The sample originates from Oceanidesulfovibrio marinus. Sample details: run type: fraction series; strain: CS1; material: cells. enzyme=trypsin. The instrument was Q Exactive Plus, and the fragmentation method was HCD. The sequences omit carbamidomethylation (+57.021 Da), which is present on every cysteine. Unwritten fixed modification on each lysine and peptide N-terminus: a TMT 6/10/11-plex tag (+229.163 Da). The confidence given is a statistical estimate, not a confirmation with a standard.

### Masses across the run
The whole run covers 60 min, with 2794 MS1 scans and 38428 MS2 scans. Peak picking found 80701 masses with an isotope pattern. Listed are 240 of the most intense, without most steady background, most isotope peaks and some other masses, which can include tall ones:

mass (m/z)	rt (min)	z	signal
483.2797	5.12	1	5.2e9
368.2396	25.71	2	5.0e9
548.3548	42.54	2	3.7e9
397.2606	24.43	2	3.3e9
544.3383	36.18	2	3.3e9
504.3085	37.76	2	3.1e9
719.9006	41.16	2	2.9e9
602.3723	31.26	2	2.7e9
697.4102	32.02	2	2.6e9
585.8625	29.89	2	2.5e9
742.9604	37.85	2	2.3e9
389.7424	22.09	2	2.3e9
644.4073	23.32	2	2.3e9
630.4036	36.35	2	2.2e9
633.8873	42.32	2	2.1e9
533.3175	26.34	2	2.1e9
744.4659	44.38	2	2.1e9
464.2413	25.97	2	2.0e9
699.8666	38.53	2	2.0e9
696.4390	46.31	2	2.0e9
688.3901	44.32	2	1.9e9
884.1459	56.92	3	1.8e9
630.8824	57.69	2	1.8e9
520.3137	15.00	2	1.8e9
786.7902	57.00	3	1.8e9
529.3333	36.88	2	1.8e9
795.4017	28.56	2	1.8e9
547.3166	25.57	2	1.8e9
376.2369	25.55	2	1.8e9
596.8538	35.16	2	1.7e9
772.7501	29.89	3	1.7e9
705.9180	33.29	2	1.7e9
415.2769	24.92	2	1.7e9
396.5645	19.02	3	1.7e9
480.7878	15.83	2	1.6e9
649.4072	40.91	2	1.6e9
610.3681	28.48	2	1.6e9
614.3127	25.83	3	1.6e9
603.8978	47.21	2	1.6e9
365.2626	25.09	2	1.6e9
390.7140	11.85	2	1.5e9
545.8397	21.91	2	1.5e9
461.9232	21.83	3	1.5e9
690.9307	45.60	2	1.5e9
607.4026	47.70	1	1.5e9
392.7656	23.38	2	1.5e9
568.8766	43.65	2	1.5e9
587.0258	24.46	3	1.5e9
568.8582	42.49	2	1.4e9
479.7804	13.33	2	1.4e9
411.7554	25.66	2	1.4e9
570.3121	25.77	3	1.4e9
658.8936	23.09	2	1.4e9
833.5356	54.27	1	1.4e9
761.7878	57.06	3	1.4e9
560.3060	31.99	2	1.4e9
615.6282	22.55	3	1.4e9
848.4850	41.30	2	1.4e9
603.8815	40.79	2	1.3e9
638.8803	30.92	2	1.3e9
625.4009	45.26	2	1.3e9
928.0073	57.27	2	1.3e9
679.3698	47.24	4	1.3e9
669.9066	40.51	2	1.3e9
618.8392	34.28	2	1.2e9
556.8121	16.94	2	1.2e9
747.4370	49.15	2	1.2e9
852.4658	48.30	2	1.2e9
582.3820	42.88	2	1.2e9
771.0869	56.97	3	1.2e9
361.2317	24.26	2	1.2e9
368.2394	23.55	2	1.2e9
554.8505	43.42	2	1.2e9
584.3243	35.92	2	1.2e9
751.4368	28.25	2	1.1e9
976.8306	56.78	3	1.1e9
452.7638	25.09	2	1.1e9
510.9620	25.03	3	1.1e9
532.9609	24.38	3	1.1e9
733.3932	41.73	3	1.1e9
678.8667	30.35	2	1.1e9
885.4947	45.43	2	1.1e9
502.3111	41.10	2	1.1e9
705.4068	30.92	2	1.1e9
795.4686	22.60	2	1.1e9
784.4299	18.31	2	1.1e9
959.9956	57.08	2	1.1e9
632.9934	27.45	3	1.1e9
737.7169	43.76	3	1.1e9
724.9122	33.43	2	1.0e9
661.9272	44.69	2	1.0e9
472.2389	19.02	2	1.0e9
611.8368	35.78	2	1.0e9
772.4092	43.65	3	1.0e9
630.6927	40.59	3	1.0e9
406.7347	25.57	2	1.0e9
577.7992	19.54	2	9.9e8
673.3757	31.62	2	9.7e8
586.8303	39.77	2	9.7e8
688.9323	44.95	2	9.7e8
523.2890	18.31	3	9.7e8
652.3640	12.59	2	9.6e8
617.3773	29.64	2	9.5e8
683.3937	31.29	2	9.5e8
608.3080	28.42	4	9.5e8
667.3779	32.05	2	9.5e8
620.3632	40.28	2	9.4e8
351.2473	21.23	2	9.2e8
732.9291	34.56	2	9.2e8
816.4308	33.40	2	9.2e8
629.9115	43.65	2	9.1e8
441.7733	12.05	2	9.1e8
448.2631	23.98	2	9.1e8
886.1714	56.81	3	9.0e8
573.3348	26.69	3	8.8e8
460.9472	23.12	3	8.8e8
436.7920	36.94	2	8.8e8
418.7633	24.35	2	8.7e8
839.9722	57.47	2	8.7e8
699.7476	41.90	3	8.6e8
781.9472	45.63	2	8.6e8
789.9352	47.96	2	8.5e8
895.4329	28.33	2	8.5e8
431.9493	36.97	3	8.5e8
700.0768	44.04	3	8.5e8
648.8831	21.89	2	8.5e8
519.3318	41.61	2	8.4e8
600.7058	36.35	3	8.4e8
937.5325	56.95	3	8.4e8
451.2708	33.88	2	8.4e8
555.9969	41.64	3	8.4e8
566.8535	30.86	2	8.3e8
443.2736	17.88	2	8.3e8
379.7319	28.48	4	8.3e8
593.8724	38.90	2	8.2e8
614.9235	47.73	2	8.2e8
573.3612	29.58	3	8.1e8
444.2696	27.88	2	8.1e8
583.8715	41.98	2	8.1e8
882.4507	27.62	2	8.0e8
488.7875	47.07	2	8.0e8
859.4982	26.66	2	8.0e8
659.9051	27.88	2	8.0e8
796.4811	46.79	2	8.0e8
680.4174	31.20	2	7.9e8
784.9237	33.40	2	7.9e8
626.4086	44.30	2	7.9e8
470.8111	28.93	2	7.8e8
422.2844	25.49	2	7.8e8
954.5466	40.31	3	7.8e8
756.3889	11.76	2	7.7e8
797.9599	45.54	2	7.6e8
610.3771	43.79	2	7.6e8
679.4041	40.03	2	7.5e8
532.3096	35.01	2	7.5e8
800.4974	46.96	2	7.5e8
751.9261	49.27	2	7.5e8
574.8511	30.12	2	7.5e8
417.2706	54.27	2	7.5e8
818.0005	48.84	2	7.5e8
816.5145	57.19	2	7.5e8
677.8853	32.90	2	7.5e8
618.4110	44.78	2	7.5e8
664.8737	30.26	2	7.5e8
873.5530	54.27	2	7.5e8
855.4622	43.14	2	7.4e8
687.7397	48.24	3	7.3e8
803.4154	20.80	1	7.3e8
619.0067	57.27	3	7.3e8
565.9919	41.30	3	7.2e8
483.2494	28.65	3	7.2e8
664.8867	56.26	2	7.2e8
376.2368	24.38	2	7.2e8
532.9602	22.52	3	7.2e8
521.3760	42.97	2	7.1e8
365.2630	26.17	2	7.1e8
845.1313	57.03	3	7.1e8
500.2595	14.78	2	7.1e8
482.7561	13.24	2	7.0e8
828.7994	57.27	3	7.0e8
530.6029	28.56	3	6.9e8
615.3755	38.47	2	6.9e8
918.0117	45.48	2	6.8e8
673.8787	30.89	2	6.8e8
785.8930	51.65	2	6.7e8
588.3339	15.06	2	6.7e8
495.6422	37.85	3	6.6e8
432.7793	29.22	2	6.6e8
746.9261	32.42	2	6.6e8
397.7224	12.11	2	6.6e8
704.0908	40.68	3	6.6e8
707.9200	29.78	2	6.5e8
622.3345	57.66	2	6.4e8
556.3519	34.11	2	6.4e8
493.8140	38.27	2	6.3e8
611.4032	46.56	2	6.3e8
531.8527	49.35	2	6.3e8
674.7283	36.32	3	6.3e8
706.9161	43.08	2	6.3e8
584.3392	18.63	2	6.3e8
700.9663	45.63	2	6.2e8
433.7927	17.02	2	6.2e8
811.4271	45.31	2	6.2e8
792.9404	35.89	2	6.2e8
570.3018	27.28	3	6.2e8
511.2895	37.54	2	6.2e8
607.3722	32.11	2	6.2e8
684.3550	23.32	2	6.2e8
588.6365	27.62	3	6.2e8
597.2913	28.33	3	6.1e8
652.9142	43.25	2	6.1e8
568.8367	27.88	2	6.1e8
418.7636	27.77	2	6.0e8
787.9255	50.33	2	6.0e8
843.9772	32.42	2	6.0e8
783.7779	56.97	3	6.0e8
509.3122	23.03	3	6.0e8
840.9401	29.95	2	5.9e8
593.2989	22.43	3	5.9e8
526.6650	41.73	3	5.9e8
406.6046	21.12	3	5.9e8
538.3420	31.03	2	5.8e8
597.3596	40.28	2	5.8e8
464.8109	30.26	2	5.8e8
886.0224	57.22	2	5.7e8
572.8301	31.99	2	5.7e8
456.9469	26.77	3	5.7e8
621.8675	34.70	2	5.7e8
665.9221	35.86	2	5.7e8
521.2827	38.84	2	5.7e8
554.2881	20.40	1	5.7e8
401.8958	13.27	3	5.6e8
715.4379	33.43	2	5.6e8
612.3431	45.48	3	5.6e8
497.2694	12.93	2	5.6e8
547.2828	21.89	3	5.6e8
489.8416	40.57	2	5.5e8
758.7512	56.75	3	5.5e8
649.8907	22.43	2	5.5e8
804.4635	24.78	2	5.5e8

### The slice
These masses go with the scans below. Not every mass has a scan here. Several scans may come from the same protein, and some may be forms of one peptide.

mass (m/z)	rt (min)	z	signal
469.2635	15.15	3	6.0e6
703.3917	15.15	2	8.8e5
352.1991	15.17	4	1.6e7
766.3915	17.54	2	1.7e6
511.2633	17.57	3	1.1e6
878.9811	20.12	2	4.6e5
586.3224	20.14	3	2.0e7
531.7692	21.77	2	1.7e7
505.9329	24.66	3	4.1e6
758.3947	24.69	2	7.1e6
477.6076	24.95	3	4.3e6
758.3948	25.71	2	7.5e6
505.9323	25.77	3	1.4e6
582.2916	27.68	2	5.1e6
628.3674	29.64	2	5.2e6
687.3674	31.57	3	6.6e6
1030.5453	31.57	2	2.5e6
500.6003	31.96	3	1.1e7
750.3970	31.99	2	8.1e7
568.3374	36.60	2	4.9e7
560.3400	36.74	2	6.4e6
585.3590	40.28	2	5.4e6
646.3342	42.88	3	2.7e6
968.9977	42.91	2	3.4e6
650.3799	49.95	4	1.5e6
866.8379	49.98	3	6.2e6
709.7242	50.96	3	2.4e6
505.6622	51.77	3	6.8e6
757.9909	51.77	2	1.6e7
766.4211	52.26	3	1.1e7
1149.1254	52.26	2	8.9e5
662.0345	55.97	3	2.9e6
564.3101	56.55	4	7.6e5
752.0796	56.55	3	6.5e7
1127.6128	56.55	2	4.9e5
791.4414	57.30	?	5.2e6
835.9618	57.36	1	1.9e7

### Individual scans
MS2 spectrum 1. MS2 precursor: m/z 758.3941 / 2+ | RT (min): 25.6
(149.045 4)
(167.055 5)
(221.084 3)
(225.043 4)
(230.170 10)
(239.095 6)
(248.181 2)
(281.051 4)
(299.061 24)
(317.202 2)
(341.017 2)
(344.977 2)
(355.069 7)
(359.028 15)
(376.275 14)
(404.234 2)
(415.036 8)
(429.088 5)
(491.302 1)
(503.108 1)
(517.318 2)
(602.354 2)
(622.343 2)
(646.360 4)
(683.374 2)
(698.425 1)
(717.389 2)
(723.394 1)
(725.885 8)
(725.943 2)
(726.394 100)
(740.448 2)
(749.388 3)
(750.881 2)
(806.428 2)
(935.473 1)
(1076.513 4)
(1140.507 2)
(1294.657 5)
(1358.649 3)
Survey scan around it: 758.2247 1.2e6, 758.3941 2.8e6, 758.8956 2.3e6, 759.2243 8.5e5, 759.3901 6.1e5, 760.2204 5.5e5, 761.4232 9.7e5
Rank 1: SSLEM(ox)TMDK, 90%
Explained peaks: 376.275 [y1], 491.302 [y2], 622.343 [y3], 723.394 [y4], 317.202 [b1], 404.234 [b2], 517.318 [b3], 646.360 [b4], 1140.507 [b8], 806.428 [y5-CH4SO], 935.473 [y6-CH4SO], 1076.513 [b8-CH4SO], 726.394 [precursor-CH4SO^2], 749.388 [precursor-H2O^2], 230.170 [whole tag]

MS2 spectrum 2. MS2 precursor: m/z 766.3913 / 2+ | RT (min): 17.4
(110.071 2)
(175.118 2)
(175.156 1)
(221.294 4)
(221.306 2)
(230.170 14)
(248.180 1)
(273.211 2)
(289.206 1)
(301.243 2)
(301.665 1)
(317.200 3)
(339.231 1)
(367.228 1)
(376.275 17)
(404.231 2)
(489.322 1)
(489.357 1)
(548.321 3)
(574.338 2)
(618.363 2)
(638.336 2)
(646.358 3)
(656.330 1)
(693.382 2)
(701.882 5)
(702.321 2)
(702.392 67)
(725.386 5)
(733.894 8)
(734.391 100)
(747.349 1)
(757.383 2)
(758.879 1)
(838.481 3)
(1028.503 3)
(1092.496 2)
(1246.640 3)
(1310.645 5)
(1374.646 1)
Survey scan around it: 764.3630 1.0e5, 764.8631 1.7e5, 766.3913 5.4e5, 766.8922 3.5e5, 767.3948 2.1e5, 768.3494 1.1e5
Compared with scan 1, this peptide measures about 15.99 Da heavier. Shared peaks include that scan's b1, b2, b4 and y1. Moved by the same mass: that scan's y3 to 638.336.
Rank 1: SSLEM(ox)TM(ox)DK, 90%
Explained peaks: 376.275 [y1], 638.336 [y3], 317.200 [b1], 404.231 [b2], 646.358 [b4], 574.338 [y3-CH4SO], 1092.496 [b8-CH4SO], 289.206 [a1], 489.322 [a3], 618.363 [a4], 734.391 [precursor-CH4SO^2], 757.383 [precursor-H2O^2], 230.170 [whole tag]

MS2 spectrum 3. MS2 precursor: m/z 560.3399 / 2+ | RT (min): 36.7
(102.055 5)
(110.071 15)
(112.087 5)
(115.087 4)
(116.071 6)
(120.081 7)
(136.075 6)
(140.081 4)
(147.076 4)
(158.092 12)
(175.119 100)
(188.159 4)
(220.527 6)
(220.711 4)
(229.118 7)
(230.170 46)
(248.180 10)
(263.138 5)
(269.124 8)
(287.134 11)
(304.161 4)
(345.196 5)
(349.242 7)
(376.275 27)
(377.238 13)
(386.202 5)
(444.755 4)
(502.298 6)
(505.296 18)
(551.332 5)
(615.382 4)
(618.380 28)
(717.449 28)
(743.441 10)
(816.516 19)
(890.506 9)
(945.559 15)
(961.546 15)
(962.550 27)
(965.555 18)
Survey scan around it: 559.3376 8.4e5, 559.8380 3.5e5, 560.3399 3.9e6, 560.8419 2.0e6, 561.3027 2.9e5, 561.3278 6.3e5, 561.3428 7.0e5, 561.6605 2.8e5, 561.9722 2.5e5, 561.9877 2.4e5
Rank 1: FQIVVER, 99%
Explained peaks: 175.119 [y1], 304.161 [y2], 502.298 [y4], 615.382 [y5], 743.441 [y6], 377.238 [b1], 505.296 [b2], 618.380 [b3], 717.449 [b4], 816.516 [b5], 945.559 [b6], 158.092 [y1-NH3], 287.134 [y2-NH3], 386.202 [y3-NH3], 349.242 [a1], 551.332 [precursor-H2O^2], 229.118 [int. VE], 102.055 [imm E], 112.087 [imm R-NH3], 120.081 [imm F], 230.170 [whole tag]

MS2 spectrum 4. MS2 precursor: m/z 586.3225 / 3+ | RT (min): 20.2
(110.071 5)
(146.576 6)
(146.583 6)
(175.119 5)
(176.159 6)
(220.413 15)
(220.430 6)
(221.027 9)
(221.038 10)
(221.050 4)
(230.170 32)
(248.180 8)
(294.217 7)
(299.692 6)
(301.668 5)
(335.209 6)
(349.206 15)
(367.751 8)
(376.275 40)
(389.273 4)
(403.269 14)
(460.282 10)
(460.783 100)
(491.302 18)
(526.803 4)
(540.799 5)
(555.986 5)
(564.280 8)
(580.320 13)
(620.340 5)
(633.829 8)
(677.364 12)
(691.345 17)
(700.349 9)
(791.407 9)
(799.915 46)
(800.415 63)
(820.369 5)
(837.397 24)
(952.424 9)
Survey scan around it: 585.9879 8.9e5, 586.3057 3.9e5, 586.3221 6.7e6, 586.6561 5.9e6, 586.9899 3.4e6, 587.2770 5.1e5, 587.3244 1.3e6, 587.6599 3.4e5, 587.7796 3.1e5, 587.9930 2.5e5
Rank 1: KFADCGEDK, 99%
Explained peaks: 376.275 [y1], 491.302 [y2], 620.340 [y3], 677.364 [y4], 837.397 [y5], 952.424 [y6], 294.217 [b1^2], 367.751 [b2^2], 403.269 [b3^2], 460.783 [b4^2], 540.799 [b5^2], 633.829 [b7^2], 691.345 [b8^2], 301.668 [y3-H2O^2], 820.369 [y5-NH3], 580.320 [precursor-H2O^3], 230.170 [whole tag]

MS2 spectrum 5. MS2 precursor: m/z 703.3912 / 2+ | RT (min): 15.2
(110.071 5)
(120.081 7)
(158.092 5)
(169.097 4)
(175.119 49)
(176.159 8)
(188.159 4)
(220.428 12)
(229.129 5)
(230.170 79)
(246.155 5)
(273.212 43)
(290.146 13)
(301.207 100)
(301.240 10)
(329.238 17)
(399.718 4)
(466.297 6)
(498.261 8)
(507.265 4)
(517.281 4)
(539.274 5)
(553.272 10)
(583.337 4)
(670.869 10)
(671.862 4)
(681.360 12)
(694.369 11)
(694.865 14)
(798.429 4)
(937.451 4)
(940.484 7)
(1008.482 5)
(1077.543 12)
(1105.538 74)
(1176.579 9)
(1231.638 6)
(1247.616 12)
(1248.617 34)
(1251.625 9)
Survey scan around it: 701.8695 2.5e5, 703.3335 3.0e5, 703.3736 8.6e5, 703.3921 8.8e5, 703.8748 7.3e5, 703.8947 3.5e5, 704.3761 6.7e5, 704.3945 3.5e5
Rank 1: VHGITIHEDR, 90%
Explained peaks: 175.119 [y1], 290.146 [y2], 940.484 [y8], 1077.543 [y9], 539.274 [y9^2], 329.238 [b1], 466.297 [b2], 158.092 [y1-NH3], 301.240 [a1], 110.071 [imm H], 230.170 [whole tag]
Further peaks fit a co-eluting peptide: APANNTNTFAR, 2+, precursor 703.37. Ions: 246.155 [y2], 583.337 [b4], 798.429 [b6], 937.451 [y8], 1008.482 [y9], 1105.538 [y10]

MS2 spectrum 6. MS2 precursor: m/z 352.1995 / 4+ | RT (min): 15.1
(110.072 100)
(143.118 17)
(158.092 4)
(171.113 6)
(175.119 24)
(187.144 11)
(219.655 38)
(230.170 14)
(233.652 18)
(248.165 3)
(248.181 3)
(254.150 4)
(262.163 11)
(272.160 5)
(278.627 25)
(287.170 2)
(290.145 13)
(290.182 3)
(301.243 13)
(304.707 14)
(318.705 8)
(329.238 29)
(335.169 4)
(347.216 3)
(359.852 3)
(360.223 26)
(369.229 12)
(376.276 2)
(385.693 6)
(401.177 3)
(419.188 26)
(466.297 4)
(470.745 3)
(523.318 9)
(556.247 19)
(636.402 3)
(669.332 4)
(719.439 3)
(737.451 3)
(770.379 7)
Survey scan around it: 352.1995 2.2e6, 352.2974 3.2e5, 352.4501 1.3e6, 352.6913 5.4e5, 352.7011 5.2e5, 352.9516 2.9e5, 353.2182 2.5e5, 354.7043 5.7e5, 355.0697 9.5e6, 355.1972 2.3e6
The same neutral mass as scan 5, in a different charge state and at about the same time. Recurring here: scan 5's b1, b2, y1 and y2.
Rank 1: VHGITIHEDR, 99%
Explained peaks: 175.119 [y1], 290.145 [y2], 419.188 [y3], 556.247 [y4], 278.627 [y4^2], 669.332 [y5], 335.169 [y5^2], 770.379 [y6], 385.693 [y6^2], 470.745 [y8^2], 359.852 [y9^3], 329.238 [b1], 466.297 [b2], 233.652 [b2^2], 523.318 [b3], 262.163 [b3^2], 636.402 [b4], 318.705 [b4^2], 737.451 [b5], 369.229 [b5^2], 158.092 [y1-NH3], 401.177 [y3-H2O], 719.439 [b5-H2O], 360.223 [b5-H2O^2], 301.243 [a1], 143.118 [int. GI-CO], 171.113 [int. GI], 254.150 [int. GIT-H2O], 272.160 [int. GIT], 110.072 [imm H], 230.170 [whole tag]

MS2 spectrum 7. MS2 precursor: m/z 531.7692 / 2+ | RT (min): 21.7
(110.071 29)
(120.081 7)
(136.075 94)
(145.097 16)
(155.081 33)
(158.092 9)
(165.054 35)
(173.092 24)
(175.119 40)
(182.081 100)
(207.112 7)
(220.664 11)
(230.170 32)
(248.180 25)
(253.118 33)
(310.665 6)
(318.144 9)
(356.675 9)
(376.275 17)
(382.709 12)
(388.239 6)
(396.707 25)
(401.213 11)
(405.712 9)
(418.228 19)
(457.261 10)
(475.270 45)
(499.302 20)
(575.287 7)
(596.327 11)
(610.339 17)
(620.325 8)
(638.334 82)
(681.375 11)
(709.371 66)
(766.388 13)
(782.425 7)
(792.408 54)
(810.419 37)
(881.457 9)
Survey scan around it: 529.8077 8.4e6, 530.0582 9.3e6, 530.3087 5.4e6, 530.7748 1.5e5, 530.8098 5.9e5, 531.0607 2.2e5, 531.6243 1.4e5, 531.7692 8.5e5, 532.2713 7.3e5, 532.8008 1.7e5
Rank 1: unidentified

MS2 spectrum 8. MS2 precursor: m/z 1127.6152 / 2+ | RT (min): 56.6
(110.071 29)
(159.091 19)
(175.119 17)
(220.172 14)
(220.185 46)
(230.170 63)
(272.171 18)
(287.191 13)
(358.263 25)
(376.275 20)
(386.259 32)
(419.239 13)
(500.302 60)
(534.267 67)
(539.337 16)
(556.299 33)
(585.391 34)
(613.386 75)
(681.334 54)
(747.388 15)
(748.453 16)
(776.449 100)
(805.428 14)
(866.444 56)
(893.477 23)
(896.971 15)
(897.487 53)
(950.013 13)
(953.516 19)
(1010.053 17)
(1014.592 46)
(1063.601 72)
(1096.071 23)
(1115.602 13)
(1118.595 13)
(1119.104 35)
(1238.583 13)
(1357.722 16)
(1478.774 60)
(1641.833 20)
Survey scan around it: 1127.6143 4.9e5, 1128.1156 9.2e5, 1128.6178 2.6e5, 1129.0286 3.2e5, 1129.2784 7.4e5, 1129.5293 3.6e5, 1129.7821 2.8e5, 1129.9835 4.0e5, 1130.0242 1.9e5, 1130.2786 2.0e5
Rank 1: GVNIYPGQIADVLEHFPR, 99%
Explained peaks: 175.119 [y1], 272.171 [y2], 419.239 [y3], 556.299 [y4], 897.487 [y7], 1478.774 [y13], 1641.833 [y14], 287.191 [b1], 386.259 [b2], 500.302 [b3], 613.386 [b4], 776.449 [b5], 1357.722 [b11], 358.263 [a2], 585.391 [a4], 748.453 [a5], 1118.595 [precursor-H2O^2], 1119.104 [precursor-NH3^2], 110.071 [imm H], 230.170 [whole tag]

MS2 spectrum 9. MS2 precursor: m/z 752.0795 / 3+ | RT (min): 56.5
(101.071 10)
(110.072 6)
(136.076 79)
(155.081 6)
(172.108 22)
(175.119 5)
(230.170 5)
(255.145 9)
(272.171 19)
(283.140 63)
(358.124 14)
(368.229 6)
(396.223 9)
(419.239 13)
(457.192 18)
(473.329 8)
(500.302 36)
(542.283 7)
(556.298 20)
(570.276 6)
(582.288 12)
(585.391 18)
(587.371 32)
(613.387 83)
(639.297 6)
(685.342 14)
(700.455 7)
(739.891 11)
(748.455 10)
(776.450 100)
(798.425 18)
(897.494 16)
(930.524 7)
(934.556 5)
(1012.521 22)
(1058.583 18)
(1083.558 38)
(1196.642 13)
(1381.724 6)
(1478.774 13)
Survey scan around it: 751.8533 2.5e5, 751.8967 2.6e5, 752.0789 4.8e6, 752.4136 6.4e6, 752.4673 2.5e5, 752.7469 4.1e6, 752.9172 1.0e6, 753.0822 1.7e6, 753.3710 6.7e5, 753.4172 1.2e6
The same neutral mass as scan 8, at another charge and at about the same time. The peaks in common include that scan's b4, b5, y1, y2, y3, y4, y7 and y13.
Rank 1: GVNIYPGQIADVLEHFPR, 99%
Explained peaks: 175.119 [y1], 272.171 [y2], 419.239 [y3], 556.298 [y4], 685.342 [y5], 798.425 [y6], 897.494 [y7], 1012.521 [y8], 1083.558 [y9], 542.283 [y9^2], 1196.642 [y10], 1381.724 [y12], 1478.774 [y13], 739.891 [y13^2], 500.302 [b3], 613.387 [b4], 776.450 [b5], 930.524 [b7], 1058.583 [b8], 255.145 [y2-NH3], 585.391 [a4], 748.455 [a5], 155.081 [int. PG], 283.140 [int. PGQ], 396.223 [int. PGQI], 582.288 [int. PGQIAD], 101.071 [imm Q], 110.072 [imm H], 136.076 [imm Y], 230.170 [whole tag]

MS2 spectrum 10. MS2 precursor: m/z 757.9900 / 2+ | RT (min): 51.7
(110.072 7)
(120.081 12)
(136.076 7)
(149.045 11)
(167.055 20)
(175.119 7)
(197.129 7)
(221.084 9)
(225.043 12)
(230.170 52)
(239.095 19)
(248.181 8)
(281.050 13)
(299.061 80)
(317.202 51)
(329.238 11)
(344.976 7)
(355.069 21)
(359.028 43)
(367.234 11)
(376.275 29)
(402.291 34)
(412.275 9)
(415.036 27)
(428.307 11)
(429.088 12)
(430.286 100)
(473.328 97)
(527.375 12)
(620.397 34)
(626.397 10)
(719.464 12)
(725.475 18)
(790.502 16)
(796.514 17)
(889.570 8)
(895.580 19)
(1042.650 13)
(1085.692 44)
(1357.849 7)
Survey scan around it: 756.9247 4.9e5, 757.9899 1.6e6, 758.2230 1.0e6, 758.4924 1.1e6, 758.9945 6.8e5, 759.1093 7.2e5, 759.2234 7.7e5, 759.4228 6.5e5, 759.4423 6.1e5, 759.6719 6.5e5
Rank 1: SIPVVAVFPK, 99%
Explained peaks: 376.275 [y1], 473.328 [y2], 620.397 [y3], 719.464 [y4], 790.502 [y5], 889.570 [y6], 1085.692 [y8], 317.202 [b1], 430.286 [b2], 725.475 [b5], 796.514 [b6], 895.580 [b7], 1042.650 [b8], 412.275 [b2-H2O], 402.291 [a2], 197.129 [int. PV], 367.234 [int. PVVA], 120.081 [imm F], 230.170 [whole tag]

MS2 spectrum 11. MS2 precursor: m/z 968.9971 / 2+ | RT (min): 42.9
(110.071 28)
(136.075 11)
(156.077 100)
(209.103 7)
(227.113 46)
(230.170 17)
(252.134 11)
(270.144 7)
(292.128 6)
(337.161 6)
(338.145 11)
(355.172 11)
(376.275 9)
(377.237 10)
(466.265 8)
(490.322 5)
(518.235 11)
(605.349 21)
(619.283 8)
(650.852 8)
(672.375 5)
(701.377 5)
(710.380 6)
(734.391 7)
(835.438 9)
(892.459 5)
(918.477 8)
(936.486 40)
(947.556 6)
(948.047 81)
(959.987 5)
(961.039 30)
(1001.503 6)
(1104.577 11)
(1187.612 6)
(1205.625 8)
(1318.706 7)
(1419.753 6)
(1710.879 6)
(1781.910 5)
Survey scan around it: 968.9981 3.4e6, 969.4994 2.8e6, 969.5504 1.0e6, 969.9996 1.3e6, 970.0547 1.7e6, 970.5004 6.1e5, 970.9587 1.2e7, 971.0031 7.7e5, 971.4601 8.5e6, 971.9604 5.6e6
Rank 1: FLDETTPATLTYQAH, 99%
Explained peaks: 156.077 [y1], 227.113 [y2], 355.172 [y3], 518.235 [y4], 619.283 [y5], 1001.503 [y9], 377.237 [b1], 490.322 [b2], 605.349 [b3], 734.391 [b4], 835.438 [b5], 936.486 [b6], 1104.577 [b8], 1205.625 [b9], 1318.706 [b10], 1419.753 [b11], 1710.879 [b13], 1781.910 [b14], 209.103 [y2-H2O], 337.161 [y3-H2O], 338.145 [y3-NH3], 918.477 [b6-H2O], 1187.612 [b9-H2O], 959.987 [precursor-H2O^2], 252.134 [int. TPA-H2O], 270.144 [int. TPA], 292.128 [int. YQ], 110.071 [imm H], 136.075 [imm Y], 230.170 [whole tag]

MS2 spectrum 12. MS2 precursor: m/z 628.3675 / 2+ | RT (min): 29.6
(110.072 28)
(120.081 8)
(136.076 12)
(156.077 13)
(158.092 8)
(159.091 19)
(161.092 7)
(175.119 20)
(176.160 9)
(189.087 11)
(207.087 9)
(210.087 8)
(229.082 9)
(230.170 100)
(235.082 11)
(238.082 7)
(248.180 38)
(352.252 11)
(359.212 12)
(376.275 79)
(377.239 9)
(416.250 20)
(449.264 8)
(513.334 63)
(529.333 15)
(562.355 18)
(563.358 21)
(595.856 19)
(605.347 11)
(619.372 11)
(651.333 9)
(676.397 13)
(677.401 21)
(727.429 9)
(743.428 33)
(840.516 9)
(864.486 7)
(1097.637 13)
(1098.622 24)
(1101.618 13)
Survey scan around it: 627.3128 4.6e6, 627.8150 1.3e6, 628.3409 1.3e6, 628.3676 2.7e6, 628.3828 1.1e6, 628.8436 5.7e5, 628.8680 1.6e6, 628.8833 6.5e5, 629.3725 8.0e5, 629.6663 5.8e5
Rank 1: not identified

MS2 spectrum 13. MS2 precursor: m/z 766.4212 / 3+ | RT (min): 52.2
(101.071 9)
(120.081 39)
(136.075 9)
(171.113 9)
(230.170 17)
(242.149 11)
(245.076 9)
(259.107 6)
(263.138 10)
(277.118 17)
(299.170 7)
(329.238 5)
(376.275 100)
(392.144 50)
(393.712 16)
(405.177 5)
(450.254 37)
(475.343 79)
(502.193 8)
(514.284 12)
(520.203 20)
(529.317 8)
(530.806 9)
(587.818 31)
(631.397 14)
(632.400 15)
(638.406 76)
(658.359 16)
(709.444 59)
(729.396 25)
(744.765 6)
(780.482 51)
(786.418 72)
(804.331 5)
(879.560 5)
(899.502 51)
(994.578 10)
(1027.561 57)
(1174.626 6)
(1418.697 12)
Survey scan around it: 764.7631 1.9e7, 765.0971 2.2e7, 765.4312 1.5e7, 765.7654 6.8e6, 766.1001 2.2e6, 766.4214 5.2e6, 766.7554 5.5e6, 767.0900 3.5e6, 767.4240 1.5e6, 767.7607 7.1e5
Rank 1: VAEEAGLQFEDVAAYVK, 99%
Explained peaks: 376.275 [y1], 475.343 [y2], 638.406 [y3], 709.444 [y4], 780.482 [y5], 994.578 [y7], 329.238 [b1], 529.317 [b3], 658.359 [b4], 729.396 [b5], 786.418 [b6], 899.502 [b7], 1027.561 [b8], 1174.626 [b9], 1418.697 [b11], 171.113 [int. GL], 242.149 [int. LQ], 245.076 [int. ED], 259.107 [int. FE-H2O], 263.138 [int. YV], 277.118 [int. FE], 299.170 [int. GLQ], 392.144 [int. FED], 405.177 [int. QFE], 520.203 [int. QFED], 101.071 [imm Q], 120.081 [imm F], 136.075 [imm Y], 230.170 [whole tag]

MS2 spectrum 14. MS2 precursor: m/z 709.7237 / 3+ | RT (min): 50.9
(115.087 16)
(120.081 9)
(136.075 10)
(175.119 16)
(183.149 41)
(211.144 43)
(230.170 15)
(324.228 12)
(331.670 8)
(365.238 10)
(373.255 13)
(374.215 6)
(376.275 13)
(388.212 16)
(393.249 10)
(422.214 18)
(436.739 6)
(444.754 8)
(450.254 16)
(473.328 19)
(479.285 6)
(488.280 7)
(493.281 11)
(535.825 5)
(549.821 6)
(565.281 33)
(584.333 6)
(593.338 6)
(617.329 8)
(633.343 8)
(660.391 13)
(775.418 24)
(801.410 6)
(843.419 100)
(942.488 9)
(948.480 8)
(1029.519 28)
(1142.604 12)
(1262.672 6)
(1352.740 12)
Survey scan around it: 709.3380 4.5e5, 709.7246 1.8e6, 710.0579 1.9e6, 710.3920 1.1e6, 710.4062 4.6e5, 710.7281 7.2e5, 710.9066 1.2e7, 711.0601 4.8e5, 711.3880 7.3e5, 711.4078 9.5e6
Rank 1: DGYPLPLLSVPEEDVVR, 99%
Explained peaks: 175.119 [y1], 373.255 [y3], 488.280 [y4], 617.329 [y5], 843.419 [y7], 422.214 [y7^2], 942.488 [y8], 1029.519 [y9], 1142.604 [y10], 1352.740 [y12], 565.281 [b3], 775.418 [b5], 183.149 [int. PL-CO], 211.144 [int. PL], 324.228 [int. LPL], 136.075 [imm Y], 230.170 [whole tag]

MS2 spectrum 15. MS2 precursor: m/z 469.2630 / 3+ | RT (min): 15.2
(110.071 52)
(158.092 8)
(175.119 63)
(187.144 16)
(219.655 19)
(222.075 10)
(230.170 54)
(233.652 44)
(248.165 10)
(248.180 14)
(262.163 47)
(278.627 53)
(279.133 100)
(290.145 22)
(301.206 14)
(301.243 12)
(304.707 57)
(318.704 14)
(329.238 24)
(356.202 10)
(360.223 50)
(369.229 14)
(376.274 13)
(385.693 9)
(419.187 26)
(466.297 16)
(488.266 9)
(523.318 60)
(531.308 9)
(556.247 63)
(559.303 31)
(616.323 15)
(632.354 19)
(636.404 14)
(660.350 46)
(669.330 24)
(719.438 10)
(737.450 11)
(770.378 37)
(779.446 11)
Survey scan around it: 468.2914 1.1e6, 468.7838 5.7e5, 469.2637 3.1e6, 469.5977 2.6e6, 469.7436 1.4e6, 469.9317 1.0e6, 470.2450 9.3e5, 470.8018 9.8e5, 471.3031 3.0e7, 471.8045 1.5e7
The same neutral mass as scan 5, at another charge and at about the same time. The peaks in common include that scan's b1, b2, y1 and y2.
Rank 1: VHGITIHEDR, 99%
Explained peaks: 175.119 [y1], 290.145 [y2], 419.187 [y3], 556.247 [y4], 278.627 [y4^2], 669.330 [y5], 770.378 [y6], 385.693 [y6^2], 329.238 [b1], 466.297 [b2], 233.652 [b2^2], 523.318 [b3], 262.163 [b3^2], 636.404 [b4], 318.704 [b4^2], 737.450 [b5], 369.229 [b5^2], 158.092 [y1-NH3], 719.438 [b5-H2O], 360.223 [b5-H2O^2], 301.243 [a1], 110.071 [imm H], 230.170 [whole tag]

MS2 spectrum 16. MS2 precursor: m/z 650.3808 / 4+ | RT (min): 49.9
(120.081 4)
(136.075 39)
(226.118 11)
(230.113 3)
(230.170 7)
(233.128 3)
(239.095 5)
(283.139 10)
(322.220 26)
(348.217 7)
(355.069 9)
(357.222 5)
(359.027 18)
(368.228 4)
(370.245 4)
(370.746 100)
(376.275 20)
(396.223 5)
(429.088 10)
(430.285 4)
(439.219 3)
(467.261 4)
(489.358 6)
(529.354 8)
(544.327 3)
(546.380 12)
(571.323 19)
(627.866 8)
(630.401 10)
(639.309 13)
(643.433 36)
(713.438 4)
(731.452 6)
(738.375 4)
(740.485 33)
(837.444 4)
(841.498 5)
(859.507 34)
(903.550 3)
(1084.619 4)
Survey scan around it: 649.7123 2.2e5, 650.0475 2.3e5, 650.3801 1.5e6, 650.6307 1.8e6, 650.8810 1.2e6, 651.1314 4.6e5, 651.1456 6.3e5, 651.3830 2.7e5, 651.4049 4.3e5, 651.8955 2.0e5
Rank 1: LSVTTQPQGLAGDVVYPPGIK, 99%
Explained peaks: 376.275 [y1], 489.358 [y2], 546.380 [y3], 643.433 [y4], 322.220 [y4^2], 740.485 [y5], 370.746 [y5^2], 903.550 [y6], 430.285 [b2], 529.354 [b3], 630.401 [b4], 731.452 [b5], 859.507 [b6], 1084.619 [b8], 713.438 [b5-H2O], 841.498 [b6-H2O], 226.118 [int. QP], 230.113 [int. TQ], 283.139 [int. PQG], 396.223 [int. PQGL], 467.261 [int. PQGLA], 136.075 [imm Y], 230.170 [whole tag]

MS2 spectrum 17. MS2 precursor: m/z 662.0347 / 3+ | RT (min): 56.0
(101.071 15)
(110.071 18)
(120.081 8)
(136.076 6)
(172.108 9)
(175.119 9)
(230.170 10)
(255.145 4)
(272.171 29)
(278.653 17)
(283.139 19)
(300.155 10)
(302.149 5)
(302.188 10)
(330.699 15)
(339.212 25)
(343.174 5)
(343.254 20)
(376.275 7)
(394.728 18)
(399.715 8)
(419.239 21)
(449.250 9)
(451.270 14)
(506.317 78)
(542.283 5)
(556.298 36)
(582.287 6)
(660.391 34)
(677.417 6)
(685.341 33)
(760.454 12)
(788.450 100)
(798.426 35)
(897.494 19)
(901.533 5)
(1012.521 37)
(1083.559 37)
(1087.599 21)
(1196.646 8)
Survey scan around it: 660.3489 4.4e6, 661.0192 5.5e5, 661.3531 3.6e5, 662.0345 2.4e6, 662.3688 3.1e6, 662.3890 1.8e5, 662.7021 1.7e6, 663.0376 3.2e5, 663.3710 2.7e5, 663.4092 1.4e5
Relative to scan 8, the neutral mass is about 270.13 Da lighter. Recurring here: scan 8's y1, y2, y3, y4 and y7. Shifted by that mass: that scan's b4 to 343.254 (b1 here), b5 to 506.317 (b2 here), b11 to 1087.599 (b8 here).
Rank 1: IYPGQIADVLEHFPR, 99%
Explained peaks: 175.119 [y1], 272.171 [y2], 419.239 [y3], 556.298 [y4], 278.653 [y4^2], 685.341 [y5], 343.174 [y5^2], 798.426 [y6], 399.715 [y6^2], 897.494 [y7], 449.250 [y7^2], 1012.521 [y8], 1083.559 [y9], 542.283 [y9^2], 1196.646 [y10], 343.254 [b1], 506.317 [b2], 660.391 [b4], 788.450 [b5], 901.533 [b6], 1087.599 [b8], 255.145 [y2-NH3], 760.454 [a5], 283.139 [int. PGQ], 300.155 [int. IAD], 582.287 [int. PGQIAD], 101.071 [imm Q], 110.071 [imm H], 120.081 [imm F], 136.076 [imm Y], 230.170 [whole tag]

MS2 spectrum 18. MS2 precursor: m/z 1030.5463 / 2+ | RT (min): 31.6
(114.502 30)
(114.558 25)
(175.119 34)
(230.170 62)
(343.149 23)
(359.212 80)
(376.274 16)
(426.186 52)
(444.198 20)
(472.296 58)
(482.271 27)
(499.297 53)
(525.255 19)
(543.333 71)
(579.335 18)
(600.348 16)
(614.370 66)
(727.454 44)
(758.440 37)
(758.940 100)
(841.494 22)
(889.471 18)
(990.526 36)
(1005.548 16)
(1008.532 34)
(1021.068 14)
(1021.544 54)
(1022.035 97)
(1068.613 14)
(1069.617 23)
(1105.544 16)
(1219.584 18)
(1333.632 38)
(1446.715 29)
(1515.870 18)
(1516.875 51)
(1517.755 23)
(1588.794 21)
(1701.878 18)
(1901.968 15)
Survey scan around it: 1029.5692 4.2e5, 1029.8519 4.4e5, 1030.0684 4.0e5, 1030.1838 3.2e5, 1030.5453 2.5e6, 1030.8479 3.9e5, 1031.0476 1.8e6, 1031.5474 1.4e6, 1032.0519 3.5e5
Rank 1: ELAALNNSETSTTPGGIR, 99%
Explained peaks: 175.119 [y1], 499.297 [y5], 600.348 [y6], 889.471 [y9], 1105.544 [y11], 1219.584 [y12], 1333.632 [y13], 1446.715 [y14], 1517.755 [y15], 1588.794 [y16], 1701.878 [y17], 359.212 [b1], 472.296 [b2], 543.333 [b3], 614.370 [b4], 727.454 [b5], 841.494 [b6], 482.271 [y5-NH3], 1021.544 [precursor-H2O^2], 1022.035 [precursor-NH3^2], 230.170 [whole tag]

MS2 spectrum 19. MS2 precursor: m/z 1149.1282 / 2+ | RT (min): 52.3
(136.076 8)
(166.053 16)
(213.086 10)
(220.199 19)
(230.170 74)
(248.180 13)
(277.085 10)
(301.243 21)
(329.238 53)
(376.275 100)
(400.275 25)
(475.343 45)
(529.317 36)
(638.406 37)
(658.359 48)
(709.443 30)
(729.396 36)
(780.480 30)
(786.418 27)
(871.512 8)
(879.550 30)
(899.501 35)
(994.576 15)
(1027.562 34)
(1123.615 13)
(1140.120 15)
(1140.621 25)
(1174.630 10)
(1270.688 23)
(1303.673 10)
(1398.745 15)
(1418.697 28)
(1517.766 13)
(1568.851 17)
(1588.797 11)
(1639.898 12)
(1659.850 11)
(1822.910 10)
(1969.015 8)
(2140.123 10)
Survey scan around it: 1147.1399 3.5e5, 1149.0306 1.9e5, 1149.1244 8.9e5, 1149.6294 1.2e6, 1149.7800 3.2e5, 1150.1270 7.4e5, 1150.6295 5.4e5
Same neutral mass as scan 13, at another charge and at about the same time. Recurring here: that scan's b9, b11, y1, y2, y3, y4, y5 and y7.
Rank 1: VAEEAGLQFEDVAAYVK, 99%
Explained peaks: 376.275 [y1], 475.343 [y2], 638.406 [y3], 709.443 [y4], 780.480 [y5], 879.550 [y6], 994.576 [y7], 1123.615 [y8], 1270.688 [y9], 1398.745 [y10], 1568.851 [y12], 1639.898 [y13], 1969.015 [y16], 329.238 [b1], 400.275 [b2], 529.317 [b3], 658.359 [b4], 729.396 [b5], 786.418 [b6], 899.501 [b7], 1027.562 [b8], 1174.630 [b9], 1303.673 [b10], 1418.697 [b11], 1517.766 [b12], 1588.797 [b13], 1659.850 [b14], 1822.910 [b15], 301.243 [a1], 871.512 [a7], 1140.120 [precursor-H2O^2], 136.076 [imm Y], 230.170 [whole tag], 1140.621 [precursor-H2O^2 M+1]

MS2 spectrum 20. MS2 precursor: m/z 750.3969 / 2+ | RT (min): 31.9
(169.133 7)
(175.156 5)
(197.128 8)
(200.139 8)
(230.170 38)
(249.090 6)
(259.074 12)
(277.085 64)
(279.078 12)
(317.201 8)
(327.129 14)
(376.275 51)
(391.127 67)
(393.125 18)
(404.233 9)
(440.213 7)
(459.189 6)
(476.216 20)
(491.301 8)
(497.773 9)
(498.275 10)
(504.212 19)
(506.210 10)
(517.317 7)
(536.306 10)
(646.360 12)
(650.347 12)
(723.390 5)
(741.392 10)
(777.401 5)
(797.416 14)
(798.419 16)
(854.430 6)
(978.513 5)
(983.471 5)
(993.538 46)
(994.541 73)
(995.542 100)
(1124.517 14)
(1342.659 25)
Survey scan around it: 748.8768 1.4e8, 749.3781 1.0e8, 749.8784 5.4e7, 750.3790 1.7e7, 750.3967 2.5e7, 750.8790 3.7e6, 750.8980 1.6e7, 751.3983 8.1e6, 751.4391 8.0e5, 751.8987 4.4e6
Compared with scan 1, this peptide measures about 15.99 Da lighter. Shared peaks include scan 1's b1, b2, b3, b4, y1, y2 and y4. Moved by the same mass: scan 1's b8 to 1124.517.
Rank 1: SSLEMTMDK, 99%
Explained peaks: 376.275 [y1], 491.301 [y2], 723.390 [y4], 854.430 [y5], 983.471 [y6], 317.201 [b1], 404.233 [b2], 517.317 [b3], 646.360 [b4], 777.401 [b5], 1124.517 [b8], 741.392 [precursor-H2O^2], 230.170 [whole tag]

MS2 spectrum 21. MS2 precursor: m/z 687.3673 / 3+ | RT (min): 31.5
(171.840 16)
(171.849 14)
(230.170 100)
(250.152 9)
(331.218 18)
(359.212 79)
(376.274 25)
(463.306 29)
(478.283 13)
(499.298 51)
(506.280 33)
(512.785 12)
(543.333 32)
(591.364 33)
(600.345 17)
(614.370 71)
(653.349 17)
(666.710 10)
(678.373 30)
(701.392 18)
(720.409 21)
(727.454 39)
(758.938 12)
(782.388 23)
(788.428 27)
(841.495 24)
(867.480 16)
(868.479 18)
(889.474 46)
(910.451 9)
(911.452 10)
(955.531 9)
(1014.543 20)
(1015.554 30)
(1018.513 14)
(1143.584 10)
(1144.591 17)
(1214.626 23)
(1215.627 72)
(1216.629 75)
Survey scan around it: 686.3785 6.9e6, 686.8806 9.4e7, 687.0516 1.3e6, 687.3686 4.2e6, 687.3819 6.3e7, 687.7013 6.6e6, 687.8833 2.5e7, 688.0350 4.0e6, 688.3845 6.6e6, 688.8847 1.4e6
The same neutral mass as scan 18, in a different charge state and at about the same time. The peaks in common include that scan's b1, b3, b4, b5, b6, y5, y6 and y9.
Rank 1: ELAALNNSETSTTPGGIR, 99%
Explained peaks: 499.298 [y5], 250.152 [y5^2], 600.345 [y6], 701.392 [y7], 788.428 [y8], 889.474 [y9], 1018.513 [y10], 359.212 [b1], 543.333 [b3], 614.370 [b4], 727.454 [b5], 841.495 [b6], 955.531 [b7], 331.218 [a1], 230.170 [whole tag]
Further peaks fit a co-eluting peptide: EFFEQSK, 2+, precursor 686.88. Ions: 376.274 [y1], 463.306 [y2], 506.280 [b2], 591.364 [y3], 653.349 [b3], 720.409 [y4], 782.388 [b4], 867.480 [y5], 910.451 [b5], 1014.543 [y6]

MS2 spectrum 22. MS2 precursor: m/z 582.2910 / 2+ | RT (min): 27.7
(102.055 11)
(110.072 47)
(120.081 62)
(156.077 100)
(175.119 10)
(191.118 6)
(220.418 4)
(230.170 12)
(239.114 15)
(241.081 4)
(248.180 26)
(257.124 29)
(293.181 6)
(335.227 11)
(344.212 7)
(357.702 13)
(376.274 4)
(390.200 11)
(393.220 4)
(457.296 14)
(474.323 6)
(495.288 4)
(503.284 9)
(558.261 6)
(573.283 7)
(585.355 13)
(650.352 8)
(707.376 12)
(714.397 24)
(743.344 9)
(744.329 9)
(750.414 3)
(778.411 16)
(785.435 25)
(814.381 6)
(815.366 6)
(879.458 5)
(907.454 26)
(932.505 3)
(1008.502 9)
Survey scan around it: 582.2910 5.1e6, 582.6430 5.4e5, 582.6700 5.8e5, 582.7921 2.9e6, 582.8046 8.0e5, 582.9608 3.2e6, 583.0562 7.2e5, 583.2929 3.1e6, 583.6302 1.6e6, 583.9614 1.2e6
Rank 1: CIFGAETH, 99%
Explained peaks: 156.077 [y1], 257.124 [y2], 390.200 [b1], 503.284 [b2], 650.352 [b3], 707.376 [b4], 778.411 [b5], 907.454 [b6], 1008.502 [b7], 239.114 [y2-H2O], 750.414 [a5], 879.458 [a6], 573.283 [precursor-H2O^2], 102.055 [imm E], 110.072 [imm H], 120.081 [imm F], 230.170 [whole tag]

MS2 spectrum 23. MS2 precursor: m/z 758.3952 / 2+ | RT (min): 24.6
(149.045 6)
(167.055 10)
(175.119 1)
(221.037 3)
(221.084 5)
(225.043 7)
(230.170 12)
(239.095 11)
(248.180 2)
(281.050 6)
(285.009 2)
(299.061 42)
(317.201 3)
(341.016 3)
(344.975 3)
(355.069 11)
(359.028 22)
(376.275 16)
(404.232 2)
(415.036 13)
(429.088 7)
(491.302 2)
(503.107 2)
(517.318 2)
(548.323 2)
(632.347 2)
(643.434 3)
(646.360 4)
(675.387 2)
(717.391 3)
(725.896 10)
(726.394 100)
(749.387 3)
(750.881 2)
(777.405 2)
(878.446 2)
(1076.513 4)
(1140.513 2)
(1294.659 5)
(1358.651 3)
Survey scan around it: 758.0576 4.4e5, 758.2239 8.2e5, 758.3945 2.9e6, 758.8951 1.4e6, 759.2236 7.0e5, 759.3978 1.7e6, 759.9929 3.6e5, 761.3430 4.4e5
Same precursor as scan 1. A modification may sit on another residue here, which would move the fragments between the two sites. Recurring here: that scan's b1, b2, b3, b4, b8, y1 and y2.
Rank 1: SSLEMTM(ox)DK, 90%
Explained peaks: 376.275 [y1], 491.302 [y2], 317.201 [b1], 404.232 [b2], 517.318 [b3], 646.360 [b4], 777.405 [b5], 878.446 [b6], 1140.513 [b8], 675.387 [y4-CH4SO], 1076.513 [b8-CH4SO], 726.394 [precursor-CH4SO^2], 749.387 [precursor-H2O^2], 230.170 [whole tag]

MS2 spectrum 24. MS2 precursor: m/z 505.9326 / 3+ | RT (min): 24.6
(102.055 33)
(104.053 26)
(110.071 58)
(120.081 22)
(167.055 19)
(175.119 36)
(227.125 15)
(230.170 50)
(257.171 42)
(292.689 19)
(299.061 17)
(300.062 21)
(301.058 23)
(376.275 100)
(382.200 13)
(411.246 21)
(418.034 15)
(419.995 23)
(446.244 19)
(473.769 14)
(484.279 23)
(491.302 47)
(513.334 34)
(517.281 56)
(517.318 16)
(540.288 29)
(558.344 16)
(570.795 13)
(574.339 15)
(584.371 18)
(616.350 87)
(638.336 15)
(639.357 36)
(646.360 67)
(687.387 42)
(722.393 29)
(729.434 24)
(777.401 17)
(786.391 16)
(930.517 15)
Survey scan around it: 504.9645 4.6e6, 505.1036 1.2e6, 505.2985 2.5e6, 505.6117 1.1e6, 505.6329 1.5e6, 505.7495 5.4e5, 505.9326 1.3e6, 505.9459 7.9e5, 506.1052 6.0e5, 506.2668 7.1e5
Same neutral mass as scan 23, at another charge and at about the same time. The peaks in common include scan 23's b3, b4, b5, y1 and y2.
Rank 1: SSLEMTM(ox)DK, 99%
Explained peaks: 376.275 [y1], 491.302 [y2], 638.336 [y3], 517.318 [b3], 646.360 [b4], 777.401 [b5], 574.339 [y3-CH4SO], 102.055 [imm E], 104.053 [imm M], 230.170 [whole tag]
Further peaks fit a co-eluting peptide: TDAVIM(ox)VEHVR, 3+, precursor 505.61. Ions: 175.119 [y1], 411.246 [y3], 446.244 [b2], 517.281 [b3], 540.288 [y4], 616.350 [b4], 639.357 [y5], 729.434 [b5], 786.391 [y6]

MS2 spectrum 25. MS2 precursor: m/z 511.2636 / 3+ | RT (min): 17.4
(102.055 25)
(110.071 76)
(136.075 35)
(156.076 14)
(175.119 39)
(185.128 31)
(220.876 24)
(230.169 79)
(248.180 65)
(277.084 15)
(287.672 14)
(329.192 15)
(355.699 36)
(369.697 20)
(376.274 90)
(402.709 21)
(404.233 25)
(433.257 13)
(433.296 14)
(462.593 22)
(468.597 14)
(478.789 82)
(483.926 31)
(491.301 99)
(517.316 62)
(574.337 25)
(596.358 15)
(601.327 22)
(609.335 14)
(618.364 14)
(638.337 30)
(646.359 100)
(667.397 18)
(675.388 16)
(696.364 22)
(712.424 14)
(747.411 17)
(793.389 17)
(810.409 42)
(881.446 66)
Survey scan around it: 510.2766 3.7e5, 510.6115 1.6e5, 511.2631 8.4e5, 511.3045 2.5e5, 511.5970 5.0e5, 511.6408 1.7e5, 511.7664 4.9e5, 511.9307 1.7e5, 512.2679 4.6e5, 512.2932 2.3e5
The same neutral mass as scan 2, at another charge and at about the same time. Recurring here: scan 2's b2, b4, y1 and y3.
Rank 1: SSLEM(ox)TM(ox)DK, 99%
Explained peaks: 376.274 [y1], 491.301 [y2], 638.337 [y3], 404.233 [b2], 517.316 [b3], 646.359 [b4], 793.389 [b5], 574.337 [y3-CH4SO], 675.388 [y4-CH4SO], 618.364 [a4], 102.055 [imm E], 230.169 [whole tag]

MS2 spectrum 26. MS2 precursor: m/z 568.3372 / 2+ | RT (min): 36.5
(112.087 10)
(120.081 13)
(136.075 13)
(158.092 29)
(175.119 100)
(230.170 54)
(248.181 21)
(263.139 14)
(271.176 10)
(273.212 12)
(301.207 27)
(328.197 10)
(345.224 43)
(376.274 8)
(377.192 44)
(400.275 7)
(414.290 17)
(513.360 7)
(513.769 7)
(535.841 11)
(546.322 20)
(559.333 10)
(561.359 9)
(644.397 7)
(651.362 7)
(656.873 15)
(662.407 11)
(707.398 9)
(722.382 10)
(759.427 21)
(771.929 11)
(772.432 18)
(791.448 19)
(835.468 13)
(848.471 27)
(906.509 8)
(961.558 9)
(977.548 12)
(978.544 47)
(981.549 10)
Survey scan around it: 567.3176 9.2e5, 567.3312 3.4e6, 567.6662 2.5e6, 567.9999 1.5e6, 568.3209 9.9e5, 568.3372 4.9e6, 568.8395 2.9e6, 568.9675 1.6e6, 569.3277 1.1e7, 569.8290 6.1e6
Rank 1: AIFTEGLR, 99%
Explained peaks: 175.119 [y1], 345.224 [y3], 722.382 [y6], 835.468 [y7], 301.207 [b1], 414.290 [b2], 561.359 [b3], 662.407 [b4], 791.448 [b5], 848.471 [b6], 961.558 [b7], 158.092 [y1-NH3], 271.176 [y2-NH3], 328.197 [y3-NH3], 644.397 [b4-H2O], 273.212 [a1], 559.333 [precursor-H2O^2], 112.087 [imm R-NH3], 120.081 [imm F], 230.170 [whole tag]

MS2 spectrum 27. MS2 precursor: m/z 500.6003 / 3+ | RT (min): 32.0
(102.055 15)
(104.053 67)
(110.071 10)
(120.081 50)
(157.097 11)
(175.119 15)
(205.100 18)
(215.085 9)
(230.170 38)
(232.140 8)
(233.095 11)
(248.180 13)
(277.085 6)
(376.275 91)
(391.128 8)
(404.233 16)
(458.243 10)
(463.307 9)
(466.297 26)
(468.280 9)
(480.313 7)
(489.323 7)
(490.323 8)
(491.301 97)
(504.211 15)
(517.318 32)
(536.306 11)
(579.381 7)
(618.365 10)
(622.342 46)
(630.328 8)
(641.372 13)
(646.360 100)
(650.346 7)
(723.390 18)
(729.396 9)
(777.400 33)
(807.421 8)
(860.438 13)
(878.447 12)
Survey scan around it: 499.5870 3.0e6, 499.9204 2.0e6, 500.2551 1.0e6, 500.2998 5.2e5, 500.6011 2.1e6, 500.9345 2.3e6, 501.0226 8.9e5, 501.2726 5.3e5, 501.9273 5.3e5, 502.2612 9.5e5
Same neutral mass as scan 20, in a different charge state and at about the same time. Recurring here: that scan's b2, b3, b4, b5, y1, y2 and y4.
Rank 1: SSLEMTMDK, 99%
Explained peaks: 376.275 [y1], 491.301 [y2], 622.342 [y3], 723.390 [y4], 404.233 [b2], 517.318 [b3], 646.360 [b4], 777.400 [b5], 878.447 [b6], 860.438 [b6-H2O], 489.323 [a3], 618.365 [a4], 205.100 [int. MT-CO], 215.085 [int. MT-H2O], 233.095 [int. MT], 102.055 [imm E], 104.053 [imm M], 230.170 [whole tag]

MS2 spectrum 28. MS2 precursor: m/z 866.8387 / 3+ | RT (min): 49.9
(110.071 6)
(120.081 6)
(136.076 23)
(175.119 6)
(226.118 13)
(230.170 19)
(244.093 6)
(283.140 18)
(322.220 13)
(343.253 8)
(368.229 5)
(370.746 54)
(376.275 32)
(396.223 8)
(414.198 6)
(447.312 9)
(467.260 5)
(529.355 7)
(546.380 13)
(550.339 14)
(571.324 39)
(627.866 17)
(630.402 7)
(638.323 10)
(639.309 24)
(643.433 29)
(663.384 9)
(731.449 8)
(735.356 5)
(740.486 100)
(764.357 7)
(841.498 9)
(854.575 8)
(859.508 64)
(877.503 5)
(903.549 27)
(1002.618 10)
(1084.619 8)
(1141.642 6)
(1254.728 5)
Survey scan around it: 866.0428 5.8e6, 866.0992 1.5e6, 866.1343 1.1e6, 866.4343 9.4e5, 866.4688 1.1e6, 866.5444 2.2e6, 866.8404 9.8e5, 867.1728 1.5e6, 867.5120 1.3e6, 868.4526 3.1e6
Same neutral mass as scan 16, at another charge and at about the same time. Recurring here: that scan's b8, y1, y3, y4, y4^2, y5, y5^2 and y6.
Rank 1: LSVTTQPQGLAGDVVYPPGIK, 99%
Explained peaks: 376.275 [y1], 546.380 [y3], 643.433 [y4], 322.220 [y4^2], 740.486 [y5], 370.746 [y5^2], 903.549 [y6], 1002.618 [y7], 343.253 [b1], 529.355 [b3], 630.402 [b4], 731.449 [b5], 859.508 [b6], 1084.619 [b8], 1141.642 [b9], 1254.728 [b10], 841.498 [b6-H2O], 226.118 [int. QP], 244.093 [int. AGD], 283.140 [int. PQG], 396.223 [int. PQGL], 467.260 [int. PQGLA], 136.076 [imm Y], 230.170 [whole tag]

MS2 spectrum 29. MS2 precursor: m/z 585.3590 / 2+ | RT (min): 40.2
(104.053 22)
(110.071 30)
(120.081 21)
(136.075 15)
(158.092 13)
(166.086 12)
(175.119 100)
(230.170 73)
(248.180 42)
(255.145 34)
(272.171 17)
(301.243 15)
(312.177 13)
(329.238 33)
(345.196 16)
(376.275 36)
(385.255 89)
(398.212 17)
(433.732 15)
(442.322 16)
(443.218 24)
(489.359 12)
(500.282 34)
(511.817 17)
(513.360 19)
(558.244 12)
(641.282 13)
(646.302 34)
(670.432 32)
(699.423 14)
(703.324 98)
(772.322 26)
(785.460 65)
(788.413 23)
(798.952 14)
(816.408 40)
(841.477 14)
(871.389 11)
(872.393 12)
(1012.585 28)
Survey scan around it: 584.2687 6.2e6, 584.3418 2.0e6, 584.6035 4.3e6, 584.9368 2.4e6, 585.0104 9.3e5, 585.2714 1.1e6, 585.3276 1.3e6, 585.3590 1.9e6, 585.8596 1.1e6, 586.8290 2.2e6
Rank 1: VIIDDLPR, 99%
Explained peaks: 175.119 [y1], 272.171 [y2], 385.255 [y3], 500.282 [y4], 841.477 [y7], 329.238 [b1], 442.322 [b2], 670.432 [b4], 785.460 [b5], 158.092 [y1-NH3], 255.145 [y2-NH3], 301.243 [a1], 230.170 [whole tag]
Further peaks fit a co-eluting peptide: DWDGIVMM(ox)DMHR, 3+, precursor 584.27. Ions: 312.177 [y2], 443.218 [y3], 558.244 [y4], 646.302 [b3], 703.324 [b4], 816.408 [b5]

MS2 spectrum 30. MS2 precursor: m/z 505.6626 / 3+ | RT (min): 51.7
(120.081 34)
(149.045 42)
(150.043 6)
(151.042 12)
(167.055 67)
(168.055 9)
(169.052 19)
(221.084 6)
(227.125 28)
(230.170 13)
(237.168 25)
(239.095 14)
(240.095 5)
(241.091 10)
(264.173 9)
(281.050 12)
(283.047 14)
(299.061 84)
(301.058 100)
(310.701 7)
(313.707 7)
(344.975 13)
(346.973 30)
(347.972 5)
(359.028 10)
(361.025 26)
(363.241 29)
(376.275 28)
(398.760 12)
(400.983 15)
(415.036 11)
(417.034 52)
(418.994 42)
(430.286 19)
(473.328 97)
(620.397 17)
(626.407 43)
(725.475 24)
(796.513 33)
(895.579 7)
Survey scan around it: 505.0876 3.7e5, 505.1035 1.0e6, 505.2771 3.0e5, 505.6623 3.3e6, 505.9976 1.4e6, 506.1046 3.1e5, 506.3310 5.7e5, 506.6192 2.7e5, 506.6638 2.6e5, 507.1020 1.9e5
Same neutral mass as scan 10, at another charge and at about the same time. Shared peaks include that scan's b2, b5, b6, b7, y1, y2 and y3.
Rank 1: SIPVVAVFPK, 99%
Explained peaks: 376.275 [y1], 473.328 [y2], 237.168 [y2^2], 620.397 [y3], 310.701 [y3^2], 430.286 [b2], 626.407 [b4], 725.475 [b5], 796.513 [b6], 895.579 [b7], 120.081 [imm F], 230.170 [whole tag]

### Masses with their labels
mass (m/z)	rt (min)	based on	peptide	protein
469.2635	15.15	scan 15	VHGITIHEDR	Sorbosone dehydrogenase family protein (A0ABX6NDK2)
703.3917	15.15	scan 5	VHGITIHEDR	Sorbosone dehydrogenase family protein (A0ABX6NDK2)
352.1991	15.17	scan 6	VHGITIHEDR	Sorbosone dehydrogenase family protein (A0ABX6NDK2)
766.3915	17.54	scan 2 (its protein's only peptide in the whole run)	SSLEM(ox)TM(ox)DK	Uncharacterized protein (A0ABX6NJM2) (rests on one peptide)
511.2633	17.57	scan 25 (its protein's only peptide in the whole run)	SSLEM(ox)TM(ox)DK	Uncharacterized protein (A0ABX6NJM2) (rests on one peptide)
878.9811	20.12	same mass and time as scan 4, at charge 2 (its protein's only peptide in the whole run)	KFADCGEDK	Heterodisulfide reductase subunit E (A0A6P1ZPE2) (rests on one peptide)
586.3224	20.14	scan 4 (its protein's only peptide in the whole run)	KFADCGEDK	Heterodisulfide reductase subunit E (A0A6P1ZPE2) (rests on one peptide)
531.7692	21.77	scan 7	unlabelled	-
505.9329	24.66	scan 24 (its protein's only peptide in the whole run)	SSLEMTM(ox)DK	Uncharacterized protein (A0ABX6NJM2) (rests on one peptide)
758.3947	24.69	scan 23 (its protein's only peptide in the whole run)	SSLEMTM(ox)DK	Uncharacterized protein (A0ABX6NJM2) (rests on one peptide)
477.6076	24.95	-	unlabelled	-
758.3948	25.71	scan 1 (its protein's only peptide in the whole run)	SSLEM(ox)TMDK	Uncharacterized protein (A0ABX6NJM2) (rests on one peptide)
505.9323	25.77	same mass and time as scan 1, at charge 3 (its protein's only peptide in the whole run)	SSLEM(ox)TMDK	Uncharacterized protein (A0ABX6NJM2) (rests on one peptide)
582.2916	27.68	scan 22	CIFGAETH	Phenylacetate-coenzyme A ligase (A0A6P1ZJE3)
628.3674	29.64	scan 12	unlabelled	-
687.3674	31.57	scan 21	ELAALNNSETSTTPGGIR	histidine kinase (A0ABX6NCU8)
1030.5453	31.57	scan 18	ELAALNNSETSTTPGGIR	histidine kinase (A0ABX6NCU8)
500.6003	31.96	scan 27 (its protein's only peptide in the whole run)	SSLEMTMDK	Uncharacterized protein (A0ABX6NJM2) (rests on one peptide)
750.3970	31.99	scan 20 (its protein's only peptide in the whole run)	SSLEMTMDK	Uncharacterized protein (A0ABX6NJM2) (rests on one peptide)
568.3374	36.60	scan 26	AIFTEGLR	Sorbosone dehydrogenase family protein (A0ABX6NDK2)
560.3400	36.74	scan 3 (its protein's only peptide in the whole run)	FQIVVER	Phenylacetate-coenzyme A ligase (A0ABX6NHX0) (rests on one peptide)
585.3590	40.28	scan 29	VIIDDLPR	Sorbosone dehydrogenase family protein (A0ABX6NDK2)
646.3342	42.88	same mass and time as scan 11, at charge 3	FLDETTPATLTYQAH	Sorbosone dehydrogenase family protein (A0ABX6NDK2)
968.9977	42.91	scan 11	FLDETTPATLTYQAH	Sorbosone dehydrogenase family protein (A0ABX6NDK2)
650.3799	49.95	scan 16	LSVTTQPQGLAGDVVYPPGIK	Protein-disulfide reductase (A0A6P1ZIP4)
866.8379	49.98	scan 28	LSVTTQPQGLAGDVVYPPGIK	Protein-disulfide reductase (A0A6P1ZIP4)
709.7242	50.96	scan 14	DGYPLPLLSVPEEDVVR	Phenylacetate-coenzyme A ligase (A0A6P1ZJE3)
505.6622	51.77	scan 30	SIPVVAVFPK	Protein-disulfide reductase (A0A6P1ZIP4)
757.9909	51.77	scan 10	SIPVVAVFPK	Protein-disulfide reductase (A0A6P1ZIP4)
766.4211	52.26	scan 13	VAEEAGLQFEDVAAYVK	histidine kinase (A0ABX6NCU8)
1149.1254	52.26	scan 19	VAEEAGLQFEDVAAYVK	histidine kinase (A0ABX6NCU8)
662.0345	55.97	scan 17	IYPGQIADVLEHFPR	Phenylacetate-coenzyme A ligase (A0A6P1ZJE3)
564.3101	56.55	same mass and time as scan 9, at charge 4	GVNIYPGQIADVLEHFPR	Phenylacetate-coenzyme A ligase (A0A6P1ZJE3)
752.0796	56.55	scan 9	GVNIYPGQIADVLEHFPR	Phenylacetate-coenzyme A ligase (A0A6P1ZJE3)
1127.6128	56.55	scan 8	GVNIYPGQIADVLEHFPR	Phenylacetate-coenzyme A ligase (A0A6P1ZJE3)
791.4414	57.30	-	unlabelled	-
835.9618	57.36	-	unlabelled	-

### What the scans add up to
- Scans 5, 6, 11, 15, 26 and 29: 4 peptides of Sorbosone dehydrogenase family protein (E8L03_02330, A0ABX6NDK2). These scans cover residues 189-198, 222-229, 278-285 and 353-367 of its 469 residues.
- Scans 8, 9, 14, 17 and 22: 4 peptides of Phenylacetate-coenzyme A ligase (DQK91_03350, A0A6P1ZJE3). These scans cover residues 71-87, 207-214 and 335-352 of its 429 residues.
- Scans 10, 16, 28 and 30: 2 peptides of Protein-disulfide reductase (DQK91_11705, A0A6P1ZIP4). These scans cover residues 93-113 and 604-613 of its 641 residues.
- Scans 13, 18, 19 and 21: 2 peptides of histidine kinase (E8L03_03605, A0ABX6NCU8). These scans cover residues 23-40 and 393-409 of its 620 residues.